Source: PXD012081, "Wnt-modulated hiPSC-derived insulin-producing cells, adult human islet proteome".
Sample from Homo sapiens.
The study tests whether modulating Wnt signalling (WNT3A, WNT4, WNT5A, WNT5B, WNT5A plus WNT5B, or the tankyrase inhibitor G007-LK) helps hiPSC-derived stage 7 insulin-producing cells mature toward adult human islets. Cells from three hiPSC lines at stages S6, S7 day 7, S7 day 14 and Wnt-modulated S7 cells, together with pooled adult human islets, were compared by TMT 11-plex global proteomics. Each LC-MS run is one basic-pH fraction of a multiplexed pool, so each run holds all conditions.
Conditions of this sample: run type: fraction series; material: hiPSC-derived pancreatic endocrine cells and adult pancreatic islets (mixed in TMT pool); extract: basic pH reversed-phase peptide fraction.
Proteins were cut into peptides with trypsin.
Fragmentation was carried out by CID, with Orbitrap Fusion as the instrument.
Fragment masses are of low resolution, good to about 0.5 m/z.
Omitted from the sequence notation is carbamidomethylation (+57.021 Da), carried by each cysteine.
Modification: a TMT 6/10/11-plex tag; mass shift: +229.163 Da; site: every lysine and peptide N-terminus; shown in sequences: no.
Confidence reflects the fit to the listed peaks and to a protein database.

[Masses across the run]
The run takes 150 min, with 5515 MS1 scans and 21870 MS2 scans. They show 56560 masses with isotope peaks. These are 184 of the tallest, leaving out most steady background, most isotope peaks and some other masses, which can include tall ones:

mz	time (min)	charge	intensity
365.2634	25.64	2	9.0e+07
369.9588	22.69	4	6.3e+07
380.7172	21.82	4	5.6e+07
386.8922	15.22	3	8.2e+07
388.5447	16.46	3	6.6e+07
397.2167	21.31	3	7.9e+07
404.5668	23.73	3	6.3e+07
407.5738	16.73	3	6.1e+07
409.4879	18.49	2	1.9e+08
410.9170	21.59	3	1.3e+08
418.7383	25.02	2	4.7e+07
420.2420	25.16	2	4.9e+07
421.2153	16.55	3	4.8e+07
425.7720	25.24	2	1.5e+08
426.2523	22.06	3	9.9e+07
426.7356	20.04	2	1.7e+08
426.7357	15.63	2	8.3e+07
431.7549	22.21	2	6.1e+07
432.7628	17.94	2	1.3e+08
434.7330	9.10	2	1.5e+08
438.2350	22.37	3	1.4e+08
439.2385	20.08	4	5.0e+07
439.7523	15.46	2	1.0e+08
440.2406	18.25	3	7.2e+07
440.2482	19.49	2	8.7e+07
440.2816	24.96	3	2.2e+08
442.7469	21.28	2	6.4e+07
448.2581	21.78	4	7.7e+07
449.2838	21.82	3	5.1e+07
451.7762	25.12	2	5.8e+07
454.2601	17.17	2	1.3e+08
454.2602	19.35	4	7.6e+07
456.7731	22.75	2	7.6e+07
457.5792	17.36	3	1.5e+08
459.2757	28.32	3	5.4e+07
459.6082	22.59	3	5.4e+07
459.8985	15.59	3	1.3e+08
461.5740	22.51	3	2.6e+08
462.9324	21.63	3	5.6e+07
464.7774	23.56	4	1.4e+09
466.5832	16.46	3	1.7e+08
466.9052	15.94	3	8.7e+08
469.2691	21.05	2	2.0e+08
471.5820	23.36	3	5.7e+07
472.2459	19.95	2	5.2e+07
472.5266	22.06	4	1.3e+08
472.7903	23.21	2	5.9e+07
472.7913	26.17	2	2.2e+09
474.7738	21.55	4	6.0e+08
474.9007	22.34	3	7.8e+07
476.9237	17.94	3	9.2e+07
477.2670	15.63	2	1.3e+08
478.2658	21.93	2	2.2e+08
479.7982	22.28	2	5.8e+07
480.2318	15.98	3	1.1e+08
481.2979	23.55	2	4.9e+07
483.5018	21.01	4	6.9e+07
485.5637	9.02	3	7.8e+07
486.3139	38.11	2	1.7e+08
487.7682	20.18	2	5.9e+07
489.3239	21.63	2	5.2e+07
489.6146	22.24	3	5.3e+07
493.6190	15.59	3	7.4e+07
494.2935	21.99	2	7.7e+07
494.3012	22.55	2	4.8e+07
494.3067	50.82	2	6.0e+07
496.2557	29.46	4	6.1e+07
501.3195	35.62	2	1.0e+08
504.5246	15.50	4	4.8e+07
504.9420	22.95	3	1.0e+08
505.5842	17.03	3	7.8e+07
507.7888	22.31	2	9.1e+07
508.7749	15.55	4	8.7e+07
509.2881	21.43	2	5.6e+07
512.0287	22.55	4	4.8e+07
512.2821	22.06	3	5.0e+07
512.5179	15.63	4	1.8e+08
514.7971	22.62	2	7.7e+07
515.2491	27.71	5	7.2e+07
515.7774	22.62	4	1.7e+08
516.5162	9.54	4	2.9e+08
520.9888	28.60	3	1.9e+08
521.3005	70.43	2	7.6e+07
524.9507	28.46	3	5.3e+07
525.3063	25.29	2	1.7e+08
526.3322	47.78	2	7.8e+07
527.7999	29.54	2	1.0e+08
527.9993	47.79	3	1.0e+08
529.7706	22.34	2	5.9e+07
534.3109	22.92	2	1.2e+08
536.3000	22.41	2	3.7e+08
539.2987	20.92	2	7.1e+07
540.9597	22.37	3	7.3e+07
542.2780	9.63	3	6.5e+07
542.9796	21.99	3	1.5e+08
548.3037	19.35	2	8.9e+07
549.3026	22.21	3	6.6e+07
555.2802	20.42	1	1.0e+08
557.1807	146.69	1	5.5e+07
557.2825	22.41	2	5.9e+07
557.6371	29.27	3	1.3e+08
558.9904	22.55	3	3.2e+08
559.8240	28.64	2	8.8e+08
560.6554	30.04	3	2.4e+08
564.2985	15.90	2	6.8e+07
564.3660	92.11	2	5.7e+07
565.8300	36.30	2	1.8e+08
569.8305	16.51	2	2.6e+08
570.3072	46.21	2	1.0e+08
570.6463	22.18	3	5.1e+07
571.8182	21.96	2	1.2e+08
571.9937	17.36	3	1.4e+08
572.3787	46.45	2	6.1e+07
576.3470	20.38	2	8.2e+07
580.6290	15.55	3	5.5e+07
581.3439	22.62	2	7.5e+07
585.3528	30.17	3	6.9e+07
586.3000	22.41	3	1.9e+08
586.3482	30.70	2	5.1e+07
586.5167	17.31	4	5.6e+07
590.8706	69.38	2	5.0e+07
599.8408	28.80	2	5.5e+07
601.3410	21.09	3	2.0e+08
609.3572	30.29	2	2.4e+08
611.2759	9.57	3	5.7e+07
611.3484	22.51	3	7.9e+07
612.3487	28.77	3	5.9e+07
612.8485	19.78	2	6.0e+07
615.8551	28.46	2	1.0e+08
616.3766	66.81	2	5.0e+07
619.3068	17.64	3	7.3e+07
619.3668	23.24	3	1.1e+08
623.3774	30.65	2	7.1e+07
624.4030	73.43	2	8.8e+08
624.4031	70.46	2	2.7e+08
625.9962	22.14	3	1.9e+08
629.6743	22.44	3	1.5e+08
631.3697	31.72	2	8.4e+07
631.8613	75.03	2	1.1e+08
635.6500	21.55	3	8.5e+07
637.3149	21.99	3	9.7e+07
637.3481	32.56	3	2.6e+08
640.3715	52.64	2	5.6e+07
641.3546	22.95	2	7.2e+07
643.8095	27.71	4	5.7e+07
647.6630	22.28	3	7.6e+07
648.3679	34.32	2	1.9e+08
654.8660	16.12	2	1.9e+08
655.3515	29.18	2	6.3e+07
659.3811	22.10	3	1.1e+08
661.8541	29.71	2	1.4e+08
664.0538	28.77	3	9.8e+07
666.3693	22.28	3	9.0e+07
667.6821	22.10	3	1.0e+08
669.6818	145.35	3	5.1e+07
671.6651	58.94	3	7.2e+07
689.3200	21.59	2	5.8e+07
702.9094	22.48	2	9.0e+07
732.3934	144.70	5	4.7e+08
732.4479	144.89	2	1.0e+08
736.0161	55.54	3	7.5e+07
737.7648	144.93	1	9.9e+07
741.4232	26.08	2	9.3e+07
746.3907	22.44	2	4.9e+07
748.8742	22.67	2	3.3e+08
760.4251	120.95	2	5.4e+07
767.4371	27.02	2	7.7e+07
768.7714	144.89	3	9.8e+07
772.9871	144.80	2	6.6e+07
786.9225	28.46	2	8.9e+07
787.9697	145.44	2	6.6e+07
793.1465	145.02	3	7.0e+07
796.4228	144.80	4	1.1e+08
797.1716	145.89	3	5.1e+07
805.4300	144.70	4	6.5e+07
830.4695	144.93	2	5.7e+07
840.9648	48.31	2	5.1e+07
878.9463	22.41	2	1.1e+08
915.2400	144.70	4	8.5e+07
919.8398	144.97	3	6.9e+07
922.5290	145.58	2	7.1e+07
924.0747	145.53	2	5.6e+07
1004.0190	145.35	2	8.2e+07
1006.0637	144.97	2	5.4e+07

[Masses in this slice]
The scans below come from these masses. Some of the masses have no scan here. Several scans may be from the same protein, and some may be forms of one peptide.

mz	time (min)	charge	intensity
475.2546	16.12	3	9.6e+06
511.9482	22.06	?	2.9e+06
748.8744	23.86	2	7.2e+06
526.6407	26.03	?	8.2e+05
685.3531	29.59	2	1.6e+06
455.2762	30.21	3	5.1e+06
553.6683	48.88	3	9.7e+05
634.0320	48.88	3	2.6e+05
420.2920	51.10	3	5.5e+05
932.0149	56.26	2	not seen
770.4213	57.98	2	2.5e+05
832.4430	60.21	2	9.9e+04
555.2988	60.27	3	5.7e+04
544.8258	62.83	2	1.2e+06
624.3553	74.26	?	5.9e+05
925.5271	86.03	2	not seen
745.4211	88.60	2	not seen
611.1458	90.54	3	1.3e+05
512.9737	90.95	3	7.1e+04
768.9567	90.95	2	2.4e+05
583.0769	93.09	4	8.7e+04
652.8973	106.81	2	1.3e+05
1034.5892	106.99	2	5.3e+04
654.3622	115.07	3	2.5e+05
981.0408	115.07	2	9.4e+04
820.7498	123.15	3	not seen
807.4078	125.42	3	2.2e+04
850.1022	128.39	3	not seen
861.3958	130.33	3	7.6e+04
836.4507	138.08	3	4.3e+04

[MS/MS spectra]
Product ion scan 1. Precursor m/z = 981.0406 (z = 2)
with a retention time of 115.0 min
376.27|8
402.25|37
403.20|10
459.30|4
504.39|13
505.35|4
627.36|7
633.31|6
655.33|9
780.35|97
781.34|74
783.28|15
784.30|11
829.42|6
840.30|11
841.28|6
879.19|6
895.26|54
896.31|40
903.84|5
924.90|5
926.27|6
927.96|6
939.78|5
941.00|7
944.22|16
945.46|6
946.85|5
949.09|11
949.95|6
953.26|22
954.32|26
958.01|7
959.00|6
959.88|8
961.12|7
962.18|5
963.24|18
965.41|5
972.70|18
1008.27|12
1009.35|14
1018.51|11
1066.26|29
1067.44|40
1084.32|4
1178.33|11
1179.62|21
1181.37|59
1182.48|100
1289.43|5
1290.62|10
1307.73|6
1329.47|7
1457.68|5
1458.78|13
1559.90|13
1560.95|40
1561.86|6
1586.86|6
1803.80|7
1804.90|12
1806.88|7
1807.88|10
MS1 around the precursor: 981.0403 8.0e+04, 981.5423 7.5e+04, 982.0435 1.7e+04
Potential peptides:
1. GDGPVQGIIN[Deamidated]FEQK 0.99
Source protein: Superoxide dismutase [Cu-Zn] (SOD1, P00441)
Annotated peaks:
376.27	y1
402.25	b2
403.20	b2 M+1
504.39	y2
505.35	y2 M+1
627.36	a5
633.31	y3
655.33	b5
780.35	y4 or y12^2+
783.28	b6
840.30	b7
841.28	b7 M+1
895.26	y5
953.26	b8
972.70	precursor-NH3^2+
1008.27	y6
1066.26	b9
1178.33	y8
1181.37	b10
1289.43	y9-NH3
1457.68	b12
1559.90	y12

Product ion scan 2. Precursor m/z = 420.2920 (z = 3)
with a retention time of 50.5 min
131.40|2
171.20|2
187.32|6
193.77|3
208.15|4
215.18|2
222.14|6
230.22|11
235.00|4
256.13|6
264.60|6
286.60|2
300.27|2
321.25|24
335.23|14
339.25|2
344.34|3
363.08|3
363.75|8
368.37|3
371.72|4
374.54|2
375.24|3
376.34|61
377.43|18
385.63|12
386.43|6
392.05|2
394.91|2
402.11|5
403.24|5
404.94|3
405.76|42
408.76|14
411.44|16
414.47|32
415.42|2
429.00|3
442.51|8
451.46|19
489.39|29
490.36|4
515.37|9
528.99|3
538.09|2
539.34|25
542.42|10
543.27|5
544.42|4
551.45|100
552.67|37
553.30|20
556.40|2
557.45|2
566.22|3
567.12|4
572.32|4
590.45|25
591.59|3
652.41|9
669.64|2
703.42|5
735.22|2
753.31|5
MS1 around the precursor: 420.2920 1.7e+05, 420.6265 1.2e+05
Potential peptides:
1. RGILTLK 0.99
Source protein: Actin, cytoplasmic 2 (ACTG1, P63261) (or a close relative)
Annotated peaks:
335.23	b4^2+
376.34	y1
377.43	y1 M+1
385.63	b5^2+
408.76	y5^2+
414.47	precursor-H2O^3+
442.51	b6^2+
489.39	y2
490.36	y2 M+1
539.34	b3-NH3
556.40	b3
590.45	y3
591.59	y3 M+1
669.64	b4
703.42	y4

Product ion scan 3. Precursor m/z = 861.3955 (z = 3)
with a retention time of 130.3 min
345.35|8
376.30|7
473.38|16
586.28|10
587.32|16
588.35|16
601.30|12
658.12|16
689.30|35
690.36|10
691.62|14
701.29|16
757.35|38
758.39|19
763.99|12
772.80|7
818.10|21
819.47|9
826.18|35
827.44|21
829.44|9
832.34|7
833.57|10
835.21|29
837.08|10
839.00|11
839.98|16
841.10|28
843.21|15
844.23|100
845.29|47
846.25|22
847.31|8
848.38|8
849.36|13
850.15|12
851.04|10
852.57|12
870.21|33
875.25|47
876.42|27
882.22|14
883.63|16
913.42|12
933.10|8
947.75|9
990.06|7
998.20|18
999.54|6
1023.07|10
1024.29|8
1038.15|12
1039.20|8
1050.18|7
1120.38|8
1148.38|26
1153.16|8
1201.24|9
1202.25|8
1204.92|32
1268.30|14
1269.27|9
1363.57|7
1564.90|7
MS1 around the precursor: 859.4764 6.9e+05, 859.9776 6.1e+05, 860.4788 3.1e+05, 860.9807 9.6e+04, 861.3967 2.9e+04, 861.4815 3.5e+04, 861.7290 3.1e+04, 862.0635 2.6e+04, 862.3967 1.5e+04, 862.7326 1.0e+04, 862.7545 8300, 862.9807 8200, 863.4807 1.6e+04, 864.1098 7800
Potential peptides:
1. GCFYSPPYLDDYGETDQGLR 0.99
Source protein: E3 ubiquitin-protein ligase UBR2 (UBR2, Q8IWV8)
Annotated peaks:
473.38	y4
588.35	y5
689.30	y6
690.36	y6 M+1
691.62	y12^2+
757.35	b4
758.39	b4 M+1
763.99	b11-H2O^2+ or y13-H2O^2+
818.10	y7
844.23	b5
845.29	b5 M+1
870.21	y15^2+
875.25	y8
876.42	y8 M+1
913.42	y16^2+ or a6
947.75	b14^2+
998.20	b15^2+
1148.38	y19^2+ or b18^2+
1204.92	b19^2+
1268.30	y11
1269.27	y11 M+1
1363.57	y12-H2O

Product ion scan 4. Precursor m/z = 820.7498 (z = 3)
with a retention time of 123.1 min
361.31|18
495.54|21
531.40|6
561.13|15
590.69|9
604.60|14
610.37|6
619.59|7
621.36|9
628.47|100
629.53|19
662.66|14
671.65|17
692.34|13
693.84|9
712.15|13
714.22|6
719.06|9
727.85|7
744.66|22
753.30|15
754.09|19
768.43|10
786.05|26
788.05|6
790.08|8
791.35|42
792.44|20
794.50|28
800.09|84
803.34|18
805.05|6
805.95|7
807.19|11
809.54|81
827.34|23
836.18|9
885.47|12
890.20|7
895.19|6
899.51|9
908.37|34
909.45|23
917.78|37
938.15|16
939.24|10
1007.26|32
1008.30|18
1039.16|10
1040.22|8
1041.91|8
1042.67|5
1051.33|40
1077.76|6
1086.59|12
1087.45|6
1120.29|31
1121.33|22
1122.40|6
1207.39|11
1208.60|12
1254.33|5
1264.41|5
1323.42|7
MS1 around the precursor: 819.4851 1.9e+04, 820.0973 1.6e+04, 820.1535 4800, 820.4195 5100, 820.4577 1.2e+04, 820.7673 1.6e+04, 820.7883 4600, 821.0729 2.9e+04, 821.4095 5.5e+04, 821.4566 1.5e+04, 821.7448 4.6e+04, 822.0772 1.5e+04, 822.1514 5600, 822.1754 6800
Potential peptides:
1. DLYANTVLSGGTTM[Oxidation]YPGIADR 0.35
Source protein: Actin, cytoplasmic 2 (ACTG1, P63261) (or a close relative), if the peptide is right
Annotated peaks:
361.31	y3
531.40	y5
610.37	y6-H2O
621.36	b3
628.47	y6
629.53	y6 M+1
671.65	y13^2+
692.34	b4
719.06	y14-H2O^2+
727.85	y14^2+
768.43	y15-H2O^2+
791.35	y7
792.44	y7 M+1
908.37	b15-H2O^2+

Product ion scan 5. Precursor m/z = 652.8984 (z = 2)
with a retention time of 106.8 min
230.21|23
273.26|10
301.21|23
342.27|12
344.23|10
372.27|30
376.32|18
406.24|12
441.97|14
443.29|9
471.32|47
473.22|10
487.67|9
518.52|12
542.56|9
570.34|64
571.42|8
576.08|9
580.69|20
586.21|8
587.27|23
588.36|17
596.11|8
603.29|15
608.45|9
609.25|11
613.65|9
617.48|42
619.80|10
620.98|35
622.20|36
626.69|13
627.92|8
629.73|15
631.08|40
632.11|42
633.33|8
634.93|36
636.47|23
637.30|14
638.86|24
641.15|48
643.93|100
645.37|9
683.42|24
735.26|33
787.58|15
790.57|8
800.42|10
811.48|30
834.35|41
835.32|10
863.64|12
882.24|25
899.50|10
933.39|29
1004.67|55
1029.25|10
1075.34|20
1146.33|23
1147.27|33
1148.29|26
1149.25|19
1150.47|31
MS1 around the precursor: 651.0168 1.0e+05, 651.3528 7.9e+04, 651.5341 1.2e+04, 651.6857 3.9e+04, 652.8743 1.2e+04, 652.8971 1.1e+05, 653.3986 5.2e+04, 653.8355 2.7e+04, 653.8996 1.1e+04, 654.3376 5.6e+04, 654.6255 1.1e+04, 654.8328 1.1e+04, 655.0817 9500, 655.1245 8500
Potential peptides:
1. AAVVIQAFTR 0.99
Source protein: Unconventional myosin-Vb (MYO5B, Q9ULV0)
Annotated peaks:
273.26	a1
301.21	b1
344.23	a2
372.27	b2
406.24	y3-NH3
443.29	a3
471.32	b3
570.34	b4
571.42	b4 M+1
622.20	y5
643.93	precursor-H2O^2+
683.42	b5
735.26	y6
811.48	b6
834.35	y7
835.32	y7 M+1
933.39	y8
1004.67	y9

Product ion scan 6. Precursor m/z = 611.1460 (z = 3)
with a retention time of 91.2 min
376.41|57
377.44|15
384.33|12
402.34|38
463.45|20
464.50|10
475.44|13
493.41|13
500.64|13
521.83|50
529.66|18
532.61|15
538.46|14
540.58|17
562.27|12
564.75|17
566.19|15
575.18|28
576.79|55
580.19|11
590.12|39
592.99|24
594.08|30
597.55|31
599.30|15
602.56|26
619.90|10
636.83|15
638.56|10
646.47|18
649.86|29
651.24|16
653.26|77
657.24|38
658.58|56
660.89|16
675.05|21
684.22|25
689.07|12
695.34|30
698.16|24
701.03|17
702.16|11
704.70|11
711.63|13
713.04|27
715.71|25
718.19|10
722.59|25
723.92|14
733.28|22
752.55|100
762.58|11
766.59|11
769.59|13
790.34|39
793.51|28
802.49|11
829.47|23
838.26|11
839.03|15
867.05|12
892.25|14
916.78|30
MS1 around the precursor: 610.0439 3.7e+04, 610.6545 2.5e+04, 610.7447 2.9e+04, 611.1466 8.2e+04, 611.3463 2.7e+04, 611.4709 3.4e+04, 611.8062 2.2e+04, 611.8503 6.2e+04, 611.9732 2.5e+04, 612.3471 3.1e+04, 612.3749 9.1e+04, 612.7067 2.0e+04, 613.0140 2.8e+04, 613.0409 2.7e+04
Potential peptides: unidentified

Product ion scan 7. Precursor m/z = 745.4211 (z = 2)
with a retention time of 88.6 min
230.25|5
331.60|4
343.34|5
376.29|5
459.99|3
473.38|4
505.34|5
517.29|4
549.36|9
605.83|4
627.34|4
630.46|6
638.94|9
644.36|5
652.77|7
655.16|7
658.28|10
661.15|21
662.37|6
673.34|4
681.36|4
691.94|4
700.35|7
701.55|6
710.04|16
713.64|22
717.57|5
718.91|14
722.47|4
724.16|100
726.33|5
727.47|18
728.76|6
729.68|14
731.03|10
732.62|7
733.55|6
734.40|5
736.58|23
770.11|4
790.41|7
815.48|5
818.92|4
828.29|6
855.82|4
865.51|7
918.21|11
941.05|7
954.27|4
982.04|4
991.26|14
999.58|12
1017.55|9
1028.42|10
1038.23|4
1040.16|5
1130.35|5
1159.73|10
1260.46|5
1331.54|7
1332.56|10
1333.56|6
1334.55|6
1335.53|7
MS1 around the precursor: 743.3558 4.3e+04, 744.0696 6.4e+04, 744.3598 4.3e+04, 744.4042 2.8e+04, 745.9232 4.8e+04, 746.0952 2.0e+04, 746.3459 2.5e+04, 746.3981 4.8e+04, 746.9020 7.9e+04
Potential peptides:
1. TMSLQQVINAR 0.99
Source protein: Unconventional myosin-Vb (MYO5B, Q9ULV0)
Annotated peaks:
473.38	y4
549.36	b3
644.36	b4-H2O
700.35	y6
736.58	precursor-H2O^2+
790.41	b5
999.58	b7-H2O
1017.55	b7
1028.42	y9
1159.73	y10

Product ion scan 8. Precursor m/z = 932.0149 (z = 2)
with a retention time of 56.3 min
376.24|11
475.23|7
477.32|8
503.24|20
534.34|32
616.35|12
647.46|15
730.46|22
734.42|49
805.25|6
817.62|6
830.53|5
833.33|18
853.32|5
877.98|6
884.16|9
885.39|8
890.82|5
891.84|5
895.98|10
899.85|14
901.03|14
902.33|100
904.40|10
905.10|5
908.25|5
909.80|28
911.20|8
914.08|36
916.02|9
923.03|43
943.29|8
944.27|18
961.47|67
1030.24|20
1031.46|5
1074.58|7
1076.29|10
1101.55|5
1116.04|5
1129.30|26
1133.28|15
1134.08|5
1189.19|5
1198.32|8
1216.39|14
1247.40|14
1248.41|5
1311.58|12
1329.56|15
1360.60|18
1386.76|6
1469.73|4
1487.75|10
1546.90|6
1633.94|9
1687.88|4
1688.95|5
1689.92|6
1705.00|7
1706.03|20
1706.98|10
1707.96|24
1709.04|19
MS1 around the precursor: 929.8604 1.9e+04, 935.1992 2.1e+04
Potential peptides:
1. SGELNGDQVSLGTK 0.99
Source protein: Protein CUSTOS (CUSTOS, Q96C57)
Annotated peaks:
376.24	y1
475.23	a3
477.32	y2
503.24	b3
534.34	y3
616.35	b4
647.46	y4
730.46	b5
734.42	y5
833.33	y6
884.16	b7-H2O
902.33	b7
923.03	precursor-H2O^2+
961.47	y7
1030.24	b8
1076.29	y8
1101.55	a9
1129.30	b9
1133.28	y9
1134.08	y9 M+1
1198.32	b10-H2O
1216.39	b10
1247.40	y10
1248.41	y10 M+1
1311.58	b11-H2O
1329.56	b11
1360.60	y11
1386.76	b12
1469.73	b13-H2O
1487.75	b13
1546.90	y13

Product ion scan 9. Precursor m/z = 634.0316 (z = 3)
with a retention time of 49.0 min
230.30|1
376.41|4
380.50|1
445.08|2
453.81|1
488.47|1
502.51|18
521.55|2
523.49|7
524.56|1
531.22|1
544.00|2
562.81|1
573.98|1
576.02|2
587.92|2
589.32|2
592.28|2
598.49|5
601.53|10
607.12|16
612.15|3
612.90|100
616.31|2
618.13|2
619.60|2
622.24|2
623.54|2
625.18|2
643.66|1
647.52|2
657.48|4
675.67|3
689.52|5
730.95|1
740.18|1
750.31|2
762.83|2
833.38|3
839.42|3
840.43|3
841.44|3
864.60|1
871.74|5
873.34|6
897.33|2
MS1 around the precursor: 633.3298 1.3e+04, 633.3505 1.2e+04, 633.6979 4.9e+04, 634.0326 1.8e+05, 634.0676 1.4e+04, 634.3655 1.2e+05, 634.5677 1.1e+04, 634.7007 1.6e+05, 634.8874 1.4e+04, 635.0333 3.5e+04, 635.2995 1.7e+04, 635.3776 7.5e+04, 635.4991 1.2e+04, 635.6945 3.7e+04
Potential peptides:
1. KTAEDM[Oxidation]NLFK 0.99
Source protein: Acyl-CoA 6-desaturase (FADS2, O95864)
Annotated peaks:
376.41	y1
445.08	b4^2+
502.51	b5^2+
523.49	y2
524.56	y2 M+1
607.12	y8^2+
619.60	y3-NH3
657.48	y9^2+
689.52	b8^2+

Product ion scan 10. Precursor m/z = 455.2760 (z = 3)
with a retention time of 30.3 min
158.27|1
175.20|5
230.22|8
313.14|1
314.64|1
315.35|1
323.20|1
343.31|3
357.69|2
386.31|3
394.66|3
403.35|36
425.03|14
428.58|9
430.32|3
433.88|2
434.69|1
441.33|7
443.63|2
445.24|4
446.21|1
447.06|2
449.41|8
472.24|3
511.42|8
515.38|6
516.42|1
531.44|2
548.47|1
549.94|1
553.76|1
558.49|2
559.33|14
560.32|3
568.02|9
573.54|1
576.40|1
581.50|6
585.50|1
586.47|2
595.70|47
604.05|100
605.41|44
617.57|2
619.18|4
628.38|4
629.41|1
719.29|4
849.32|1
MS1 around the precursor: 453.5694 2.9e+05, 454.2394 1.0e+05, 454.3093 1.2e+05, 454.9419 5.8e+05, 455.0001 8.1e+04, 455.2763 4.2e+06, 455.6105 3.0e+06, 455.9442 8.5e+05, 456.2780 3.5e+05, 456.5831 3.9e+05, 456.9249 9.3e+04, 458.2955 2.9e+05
Potential peptides:
1. LSECLKR 0.95
Source protein: Apoptosis regulator BAX (BAX, Q07812)
Annotated peaks:
175.20	y1
343.31	b1
403.35	y4^2+
430.32	b2
449.41	precursor-H2O^3+
511.42	y6^2+
515.38	y2-NH3
516.42	y2-NH3 M+1
531.44	a3
559.33	b3
560.32	b3 M+1
586.47	b6-H2O^2+
595.70	b6^2+
628.38	y3-NH3
629.41	y3-NH3 M+1
719.29	b4

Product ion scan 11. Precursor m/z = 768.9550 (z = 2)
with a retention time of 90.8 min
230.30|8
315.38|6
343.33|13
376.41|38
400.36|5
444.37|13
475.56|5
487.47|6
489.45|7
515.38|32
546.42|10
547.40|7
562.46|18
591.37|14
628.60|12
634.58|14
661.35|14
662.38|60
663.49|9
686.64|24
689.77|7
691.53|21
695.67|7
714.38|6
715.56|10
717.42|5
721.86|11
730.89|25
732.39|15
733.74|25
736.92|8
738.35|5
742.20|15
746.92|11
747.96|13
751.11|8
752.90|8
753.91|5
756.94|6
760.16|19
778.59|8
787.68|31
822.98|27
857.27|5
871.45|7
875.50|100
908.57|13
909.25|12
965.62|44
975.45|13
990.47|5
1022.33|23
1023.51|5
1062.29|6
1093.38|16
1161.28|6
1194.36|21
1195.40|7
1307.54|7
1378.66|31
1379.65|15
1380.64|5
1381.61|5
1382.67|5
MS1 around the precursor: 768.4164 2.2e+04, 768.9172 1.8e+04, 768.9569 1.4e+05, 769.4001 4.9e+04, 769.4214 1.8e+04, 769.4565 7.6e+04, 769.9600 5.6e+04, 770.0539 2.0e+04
Potential peptides:
1. LTAFPSESVK 0.99
Source protein: Vascular cell adhesion protein 1 (VCAM1, P19320)
Annotated peaks:
315.38	a1
343.33	b1
376.41	y1
444.37	b2
475.56	y2
487.47	a3
515.38	b3
562.46	y3
634.58	a4
662.38	b4
663.49	b4 M+1
691.53	y4
760.16	precursor-H2O^2+
778.59	y5
875.50	y6
975.45	b7

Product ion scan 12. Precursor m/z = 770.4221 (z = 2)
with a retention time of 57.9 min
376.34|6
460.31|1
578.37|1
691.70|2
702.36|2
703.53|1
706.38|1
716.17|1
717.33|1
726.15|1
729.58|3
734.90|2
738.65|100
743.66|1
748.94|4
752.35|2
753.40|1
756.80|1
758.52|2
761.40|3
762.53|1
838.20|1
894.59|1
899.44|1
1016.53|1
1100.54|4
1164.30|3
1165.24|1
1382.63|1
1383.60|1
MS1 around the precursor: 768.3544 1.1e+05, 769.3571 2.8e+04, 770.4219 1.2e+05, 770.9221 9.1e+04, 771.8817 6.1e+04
Potential peptides:
1. TELEM[Oxidation]LSDK 0.90
Source protein: Utrophin (UTRN, P46939)
Annotated peaks:
376.34	y1
460.31	b2
578.37	y3
702.36	b4
703.53	b4 M+1
761.40	precursor-H2O^2+

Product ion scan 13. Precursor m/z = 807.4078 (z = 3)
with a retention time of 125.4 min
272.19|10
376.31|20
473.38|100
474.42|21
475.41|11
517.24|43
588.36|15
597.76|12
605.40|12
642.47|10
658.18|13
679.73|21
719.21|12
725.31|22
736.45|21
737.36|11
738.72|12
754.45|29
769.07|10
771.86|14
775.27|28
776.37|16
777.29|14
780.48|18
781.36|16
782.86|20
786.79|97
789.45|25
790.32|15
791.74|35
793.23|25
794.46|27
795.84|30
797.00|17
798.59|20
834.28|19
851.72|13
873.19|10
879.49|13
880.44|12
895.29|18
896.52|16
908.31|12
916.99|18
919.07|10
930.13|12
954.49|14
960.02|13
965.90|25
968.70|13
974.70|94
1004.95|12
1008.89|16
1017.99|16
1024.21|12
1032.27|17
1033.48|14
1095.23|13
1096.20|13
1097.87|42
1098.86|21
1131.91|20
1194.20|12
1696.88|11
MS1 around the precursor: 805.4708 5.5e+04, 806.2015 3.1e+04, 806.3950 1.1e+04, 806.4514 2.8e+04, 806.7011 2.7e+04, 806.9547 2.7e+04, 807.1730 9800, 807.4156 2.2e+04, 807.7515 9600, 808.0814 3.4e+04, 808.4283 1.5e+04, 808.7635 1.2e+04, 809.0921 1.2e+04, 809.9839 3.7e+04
Potential peptides:
1. ESGTDDFNVW[Dioxidation]IGLHDPK 0.85
Source protein: Lithostathine-1-alpha (REG1A, P05451)
Annotated peaks:
376.31	y1
473.38	y2
474.42	y2 M+1
588.36	y3
597.76	b9^2+
719.21	b5
725.31	y4
754.45	b11-H2O^2+
782.86	b12-H2O^2+
791.74	b12^2+
834.28	b6
851.72	y12^2+
895.29	y6
916.99	b14^2+
974.70	b15^2+
1095.23	b8

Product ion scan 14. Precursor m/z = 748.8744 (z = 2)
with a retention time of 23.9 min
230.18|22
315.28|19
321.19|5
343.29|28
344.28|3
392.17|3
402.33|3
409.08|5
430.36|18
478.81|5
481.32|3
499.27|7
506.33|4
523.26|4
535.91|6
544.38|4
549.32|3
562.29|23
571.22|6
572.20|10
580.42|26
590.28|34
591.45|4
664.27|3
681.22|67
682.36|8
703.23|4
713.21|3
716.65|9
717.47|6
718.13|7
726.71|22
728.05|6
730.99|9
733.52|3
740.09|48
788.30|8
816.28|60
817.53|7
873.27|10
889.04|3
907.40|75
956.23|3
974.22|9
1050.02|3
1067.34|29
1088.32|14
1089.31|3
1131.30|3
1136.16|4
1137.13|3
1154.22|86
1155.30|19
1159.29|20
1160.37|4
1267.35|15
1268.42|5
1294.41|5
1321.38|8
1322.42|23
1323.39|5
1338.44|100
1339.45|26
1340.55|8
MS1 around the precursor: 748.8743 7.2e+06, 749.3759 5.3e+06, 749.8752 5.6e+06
Potential peptides:
1. ISCPEGTNAYR 0.99
Source protein: Lithostathine-1-alpha (REG1A, P05451) (or a close relative)
Annotated peaks:
315.28	a1
343.29	b1
392.17	y3-NH3
402.33	a2
409.08	y3
430.36	b2
523.26	y4
562.29	a3
572.20	b3-H2O
590.28	b3
591.45	b3 M+1
664.27	y6-NH3
681.22	y6
682.36	y6 M+1
740.09	precursor-H2O^2+
788.30	a5
816.28	b5
873.27	b6
907.40	y8
956.23	b7-H2O
974.22	b7
1067.34	y9
1088.32	b8
1089.31	b8 M+1
1154.22	y10
1155.30	y10 M+1
1159.29	b9
1160.37	b9 M+1
1322.42	b10
1323.39	b10 M+1

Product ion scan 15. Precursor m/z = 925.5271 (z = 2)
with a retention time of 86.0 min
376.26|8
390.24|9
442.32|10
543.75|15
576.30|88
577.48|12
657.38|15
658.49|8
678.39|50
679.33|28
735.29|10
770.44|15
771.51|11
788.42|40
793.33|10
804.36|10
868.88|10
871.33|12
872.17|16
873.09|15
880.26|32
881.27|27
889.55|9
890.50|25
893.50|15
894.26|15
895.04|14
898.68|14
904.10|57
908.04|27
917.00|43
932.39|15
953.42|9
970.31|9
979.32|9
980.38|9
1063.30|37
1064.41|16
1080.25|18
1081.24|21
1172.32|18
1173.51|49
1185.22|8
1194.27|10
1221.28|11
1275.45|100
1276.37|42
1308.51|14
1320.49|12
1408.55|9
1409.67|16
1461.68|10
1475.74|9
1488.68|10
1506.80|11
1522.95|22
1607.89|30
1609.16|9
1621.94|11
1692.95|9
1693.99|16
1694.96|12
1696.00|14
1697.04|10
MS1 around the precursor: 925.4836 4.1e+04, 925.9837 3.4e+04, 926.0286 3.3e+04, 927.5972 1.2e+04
Potential peptides:
1. VLTNITVSCQEK 0.90
Source protein: Integrator complex subunit 7 (INTS7, Q9NVH2)
Annotated peaks:
376.26	y1
442.32	b2
657.38	b4
658.49	b4 M+1
770.44	b5
793.33	y4
880.26	y5
917.00	precursor-H2O^2+
979.32	y6
1408.55	y10

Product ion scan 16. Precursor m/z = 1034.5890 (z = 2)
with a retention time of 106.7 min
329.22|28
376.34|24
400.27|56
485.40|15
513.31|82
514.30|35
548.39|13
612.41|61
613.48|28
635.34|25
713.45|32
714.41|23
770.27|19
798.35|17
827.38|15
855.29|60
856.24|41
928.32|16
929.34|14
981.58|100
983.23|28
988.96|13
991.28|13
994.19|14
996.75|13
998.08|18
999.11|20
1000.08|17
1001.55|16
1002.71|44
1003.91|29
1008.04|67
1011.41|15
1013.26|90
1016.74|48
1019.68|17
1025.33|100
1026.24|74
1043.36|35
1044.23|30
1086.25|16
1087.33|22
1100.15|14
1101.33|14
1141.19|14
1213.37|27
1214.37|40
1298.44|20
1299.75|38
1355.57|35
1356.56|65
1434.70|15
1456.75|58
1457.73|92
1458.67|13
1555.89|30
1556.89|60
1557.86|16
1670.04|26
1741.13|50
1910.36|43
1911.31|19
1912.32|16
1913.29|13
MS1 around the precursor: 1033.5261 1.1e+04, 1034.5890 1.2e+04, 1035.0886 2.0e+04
Potential peptides:
1. VAIVTGGTDGIGYSTAK 0.99
Source protein: Polyprenol dehydrogenase (DHRSX, Q8N5I4)
Annotated peaks:
329.22	b1
376.34	y1
400.27	b2
485.40	a3
513.31	b3
514.30	b3 M+1
548.39	y3
612.41	b4
613.48	b4 M+1
635.34	y4
713.45	b5
798.35	y5
827.38	b7
855.29	y6
856.24	y6 M+1
1025.33	precursor-H2O^2+
1355.57	y12
1456.75	y13
1555.89	y14

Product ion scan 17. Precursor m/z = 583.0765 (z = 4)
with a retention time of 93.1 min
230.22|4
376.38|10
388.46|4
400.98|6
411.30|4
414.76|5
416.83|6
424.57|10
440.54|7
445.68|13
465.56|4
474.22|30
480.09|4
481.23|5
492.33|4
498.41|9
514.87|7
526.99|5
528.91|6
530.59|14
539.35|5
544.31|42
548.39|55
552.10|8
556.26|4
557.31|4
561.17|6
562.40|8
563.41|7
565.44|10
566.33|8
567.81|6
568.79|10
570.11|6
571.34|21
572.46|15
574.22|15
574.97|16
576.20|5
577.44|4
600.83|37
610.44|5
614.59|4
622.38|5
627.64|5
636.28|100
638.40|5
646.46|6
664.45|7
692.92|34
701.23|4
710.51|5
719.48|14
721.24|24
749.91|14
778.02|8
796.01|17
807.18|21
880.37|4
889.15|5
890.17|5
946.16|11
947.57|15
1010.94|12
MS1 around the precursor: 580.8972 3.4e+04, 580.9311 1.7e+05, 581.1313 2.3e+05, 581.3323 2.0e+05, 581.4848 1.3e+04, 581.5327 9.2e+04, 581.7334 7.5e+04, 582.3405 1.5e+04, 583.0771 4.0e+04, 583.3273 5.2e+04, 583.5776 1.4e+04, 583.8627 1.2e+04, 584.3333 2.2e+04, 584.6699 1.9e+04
Potential peptides:
1. ALGKEEIALGGGGFCVHR 0.99
Source protein: Protein KHNYN (KHNYN, O15037)
Annotated peaks:
411.30	y3
474.22	y9^2+
530.59	y10^2+
544.31	b6^2+
571.34	y4
600.83	b7^2+
622.38	y12^2+
636.28	b8^2+
692.92	b9^2+
721.24	b10^2+
749.91	b11^2+
778.02	b12^2+

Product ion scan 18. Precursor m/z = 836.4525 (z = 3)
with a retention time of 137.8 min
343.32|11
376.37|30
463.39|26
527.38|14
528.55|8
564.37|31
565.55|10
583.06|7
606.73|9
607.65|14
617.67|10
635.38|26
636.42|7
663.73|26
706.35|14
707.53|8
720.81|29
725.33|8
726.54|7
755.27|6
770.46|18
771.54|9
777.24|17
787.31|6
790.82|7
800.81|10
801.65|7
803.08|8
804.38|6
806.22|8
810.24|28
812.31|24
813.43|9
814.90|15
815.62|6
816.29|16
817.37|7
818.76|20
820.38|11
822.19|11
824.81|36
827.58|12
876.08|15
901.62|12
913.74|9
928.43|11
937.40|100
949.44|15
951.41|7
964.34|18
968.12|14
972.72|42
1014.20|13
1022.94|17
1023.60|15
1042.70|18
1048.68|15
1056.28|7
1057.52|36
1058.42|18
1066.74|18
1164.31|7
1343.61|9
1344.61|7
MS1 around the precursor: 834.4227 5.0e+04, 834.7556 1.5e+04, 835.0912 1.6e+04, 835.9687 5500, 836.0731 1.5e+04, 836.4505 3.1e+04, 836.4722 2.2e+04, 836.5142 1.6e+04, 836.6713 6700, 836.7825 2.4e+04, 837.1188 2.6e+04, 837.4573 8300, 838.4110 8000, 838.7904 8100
Potential peptides:
1. LPSPTSPFSSLSQDQAATSK 0.99
Source protein: LIM domain only protein 7 (LMO7, Q8WWI1)
Annotated peaks:
343.32	b1
376.37	y1
463.39	y2
527.38	b3
564.37	y3
565.55	y3 M+1
583.06	y9^2+
635.38	y4
636.42	y4 M+1
706.35	y5
707.53	y5 M+1
725.33	b5
812.31	b6
813.43	b6 M+1
901.62	b15^2+
937.40	b16^2+
949.44	y7
972.72	b17^2+
1014.20	b18-H2O^2+
1022.94	b18^2+
1057.52	b19-H2O^2+
1066.74	b19^2+
1343.61	b11
1344.61	b11 M+1

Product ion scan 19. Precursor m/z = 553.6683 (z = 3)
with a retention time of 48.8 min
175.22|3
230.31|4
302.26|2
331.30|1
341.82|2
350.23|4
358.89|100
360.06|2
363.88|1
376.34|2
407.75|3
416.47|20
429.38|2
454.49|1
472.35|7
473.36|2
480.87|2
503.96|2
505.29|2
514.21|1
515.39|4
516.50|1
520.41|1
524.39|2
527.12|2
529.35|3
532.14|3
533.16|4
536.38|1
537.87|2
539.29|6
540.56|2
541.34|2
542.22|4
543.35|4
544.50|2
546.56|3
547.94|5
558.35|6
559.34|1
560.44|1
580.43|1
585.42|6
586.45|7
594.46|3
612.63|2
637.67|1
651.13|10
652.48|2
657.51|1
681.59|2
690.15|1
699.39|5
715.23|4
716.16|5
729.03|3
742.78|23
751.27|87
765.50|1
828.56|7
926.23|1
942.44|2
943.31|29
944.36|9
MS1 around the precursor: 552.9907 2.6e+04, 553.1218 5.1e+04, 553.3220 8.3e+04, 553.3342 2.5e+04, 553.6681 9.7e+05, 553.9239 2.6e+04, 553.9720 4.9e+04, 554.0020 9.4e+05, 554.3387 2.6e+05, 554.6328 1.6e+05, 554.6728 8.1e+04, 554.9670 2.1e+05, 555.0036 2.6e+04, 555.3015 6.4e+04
Potential peptides:
1. EIINEDIAKR 0.99
Source protein: Protein disulfide-isomerase A6 (PDIA6, Q15084)
Annotated peaks:
175.22	y1
416.47	y5^2+
480.87	y6^2+
532.14	y2
594.46	y8^2+
651.13	y9^2+
742.78	b9^2+
828.56	b5
943.31	b6
944.36	b6 M+1

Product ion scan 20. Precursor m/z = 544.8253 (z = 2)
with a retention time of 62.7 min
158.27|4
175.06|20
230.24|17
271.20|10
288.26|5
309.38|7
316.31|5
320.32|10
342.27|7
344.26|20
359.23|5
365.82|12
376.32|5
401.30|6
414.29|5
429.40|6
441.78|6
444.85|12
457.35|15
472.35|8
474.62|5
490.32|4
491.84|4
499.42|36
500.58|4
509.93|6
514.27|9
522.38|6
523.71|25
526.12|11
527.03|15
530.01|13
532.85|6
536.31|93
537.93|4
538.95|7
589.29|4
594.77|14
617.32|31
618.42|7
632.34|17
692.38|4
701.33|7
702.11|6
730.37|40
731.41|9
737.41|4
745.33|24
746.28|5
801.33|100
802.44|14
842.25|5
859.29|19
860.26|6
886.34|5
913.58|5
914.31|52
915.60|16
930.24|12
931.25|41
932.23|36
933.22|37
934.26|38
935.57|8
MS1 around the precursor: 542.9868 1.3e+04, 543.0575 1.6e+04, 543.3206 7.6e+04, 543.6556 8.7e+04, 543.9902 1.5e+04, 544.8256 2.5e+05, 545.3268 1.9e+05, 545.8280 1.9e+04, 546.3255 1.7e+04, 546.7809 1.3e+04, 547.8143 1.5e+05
Potential peptides:
1. NLCLALR 0.99
Source protein: NACHT, LRR and PYD domains-containing protein 2 (NLRP2, Q9NX02)
Annotated peaks:
175.06	y1
271.20	y2-NH3
288.26	y2
316.31	a1
342.27	y3-NH3
344.26	b1
359.23	y3
429.40	a2
457.35	b2
472.35	y4
589.29	a3
617.32	b3
618.42	b3 M+1
632.34	y5
730.37	b4
731.41	b4 M+1
745.33	y6
746.28	y6 M+1
801.33	b5
802.44	b5 M+1
914.31	b6

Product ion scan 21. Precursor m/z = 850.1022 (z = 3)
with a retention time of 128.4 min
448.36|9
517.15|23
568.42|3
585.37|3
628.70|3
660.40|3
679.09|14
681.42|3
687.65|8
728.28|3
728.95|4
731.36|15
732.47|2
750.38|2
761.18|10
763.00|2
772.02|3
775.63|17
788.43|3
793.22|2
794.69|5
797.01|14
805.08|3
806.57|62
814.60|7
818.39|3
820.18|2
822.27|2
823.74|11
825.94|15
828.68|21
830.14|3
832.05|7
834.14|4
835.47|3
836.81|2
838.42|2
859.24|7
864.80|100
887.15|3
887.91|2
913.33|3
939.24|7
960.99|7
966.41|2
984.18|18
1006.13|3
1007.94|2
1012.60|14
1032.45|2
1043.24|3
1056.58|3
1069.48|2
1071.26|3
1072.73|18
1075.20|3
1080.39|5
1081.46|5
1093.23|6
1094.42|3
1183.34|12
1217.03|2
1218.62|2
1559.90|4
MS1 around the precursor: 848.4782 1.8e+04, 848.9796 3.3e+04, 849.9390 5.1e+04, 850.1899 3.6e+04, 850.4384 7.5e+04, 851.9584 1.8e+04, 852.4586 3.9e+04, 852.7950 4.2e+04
Potential peptides:
1. VSLVM[Oxidation]PPSTQAVSFQPETDNR 0.90
Source protein: Codanin-1 (CDAN1, Q8IWY9)
Annotated peaks:
679.09	b11^2+
687.65	y12-H2O^2+ or y12-NH3^2+
731.36	y6
732.47	y6 M+1
772.02	b13^2+
775.63	b5
859.24	y7
960.99	y17^2+
1056.58	b8
1072.73	b18^2+

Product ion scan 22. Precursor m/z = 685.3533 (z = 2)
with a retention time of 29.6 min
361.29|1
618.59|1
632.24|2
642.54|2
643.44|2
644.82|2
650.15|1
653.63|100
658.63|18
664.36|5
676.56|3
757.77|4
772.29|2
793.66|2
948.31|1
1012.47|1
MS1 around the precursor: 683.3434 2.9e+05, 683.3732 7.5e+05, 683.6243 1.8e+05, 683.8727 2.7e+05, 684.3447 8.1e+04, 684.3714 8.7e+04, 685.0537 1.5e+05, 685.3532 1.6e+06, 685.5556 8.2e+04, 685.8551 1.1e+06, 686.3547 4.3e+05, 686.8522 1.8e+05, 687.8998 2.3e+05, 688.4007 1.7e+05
Potential peptides:
1. QGVEEM[Oxidation]LYR 0.90
Source protein: Condensin-2 complex subunit G2 (NCAPG2, Q86XI2)
Annotated peaks:
676.56	precursor-H2O^2+

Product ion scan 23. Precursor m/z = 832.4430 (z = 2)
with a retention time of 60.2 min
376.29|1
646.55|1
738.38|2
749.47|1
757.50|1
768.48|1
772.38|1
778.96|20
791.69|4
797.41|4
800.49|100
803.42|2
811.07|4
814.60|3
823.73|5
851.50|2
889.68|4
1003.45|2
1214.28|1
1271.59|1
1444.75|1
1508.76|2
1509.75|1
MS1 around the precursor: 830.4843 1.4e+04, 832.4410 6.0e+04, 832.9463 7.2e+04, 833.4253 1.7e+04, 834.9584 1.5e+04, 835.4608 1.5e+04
Potential peptides:
1. YGSM[Oxidation]EIFQSK 0.90
Source protein: CWF19-like protein 2 (CWF19L2, Q2TBE0)
Annotated peaks:
376.29	y1
738.38	y4

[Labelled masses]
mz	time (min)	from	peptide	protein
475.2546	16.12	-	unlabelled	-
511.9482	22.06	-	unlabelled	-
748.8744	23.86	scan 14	ISCPEGTNAYR	REG1A (or a close relative)
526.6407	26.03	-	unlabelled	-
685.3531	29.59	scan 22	QGVEEM[Oxidation]LYR	NCAPG2
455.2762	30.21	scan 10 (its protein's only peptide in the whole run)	LSECLKR	BAX (rests on one peptide)
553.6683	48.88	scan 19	EIINEDIAKR	PDIA6
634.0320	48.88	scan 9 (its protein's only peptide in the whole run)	KTAEDM[Oxidation]NLFK	FADS2 (rests on one peptide)
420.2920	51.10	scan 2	RGILTLK	ACTG1 (or a close relative)
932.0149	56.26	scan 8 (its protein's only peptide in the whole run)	SGELNGDQVSLGTK	CUSTOS (rests on one peptide)
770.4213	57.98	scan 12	TELEM[Oxidation]LSDK	UTRN
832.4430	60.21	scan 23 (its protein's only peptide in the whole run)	YGSM[Oxidation]EIFQSK	CWF19L2 (rests on one peptide)
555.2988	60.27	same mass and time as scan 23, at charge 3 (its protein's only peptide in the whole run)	YGSM[Oxidation]EIFQSK	CWF19L2 (rests on one peptide)
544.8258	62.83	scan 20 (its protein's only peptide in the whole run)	NLCLALR	NLRP2 (rests on one peptide)
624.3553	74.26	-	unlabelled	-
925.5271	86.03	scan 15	VLTNITVSCQEK	INTS7
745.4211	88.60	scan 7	TMSLQQVINAR	MYO5B
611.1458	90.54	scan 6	unlabelled	-
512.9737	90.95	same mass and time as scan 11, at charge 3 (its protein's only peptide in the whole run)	LTAFPSESVK	VCAM1 (rests on one peptide)
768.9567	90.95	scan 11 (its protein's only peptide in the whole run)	LTAFPSESVK	VCAM1 (rests on one peptide)
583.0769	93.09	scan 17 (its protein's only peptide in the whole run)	ALGKEEIALGGGGFCVHR	KHNYN (rests on one peptide)
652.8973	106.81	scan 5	AAVVIQAFTR	MYO5B
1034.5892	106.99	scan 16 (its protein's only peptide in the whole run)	VAIVTGGTDGIGYSTAK	DHRSX (rests on one peptide)
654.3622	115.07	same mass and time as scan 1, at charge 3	GDGPVQGIIN[Deamidated]FEQK	SOD1
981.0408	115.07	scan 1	GDGPVQGIIN[Deamidated]FEQK	SOD1
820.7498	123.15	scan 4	DLYANTVLSGGTTM[Oxidation]YPGIADR (only a guess)	ACTG1 (or a close relative), if the peptide is right
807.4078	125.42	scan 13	ESGTDDFNVW[Dioxidation]IGLHDPK	REG1A
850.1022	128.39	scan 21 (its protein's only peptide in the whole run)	VSLVM[Oxidation]PPSTQAVSFQPETDNR	CDAN1 (rests on one peptide)
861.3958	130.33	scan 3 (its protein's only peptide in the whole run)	GCFYSPPYLDDYGETDQGLR	UBR2 (rests on one peptide)
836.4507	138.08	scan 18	LPSPTSPFSSLSQDQAATSK	LMO7

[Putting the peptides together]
- Scans 5 and 7: 2 peptides of Unconventional myosin-Vb (MYO5B, Q9ULV0). These scans cover residues 391-401 and 838-847 of its 1848 residues.
- Scans 13 and 14: 2 peptides of Lithostathine-1-alpha (REG1A, P05451). These scans cover residues 34-44 and 90-106 of its 166 residues. 1 of the peptides could also come from a close relative.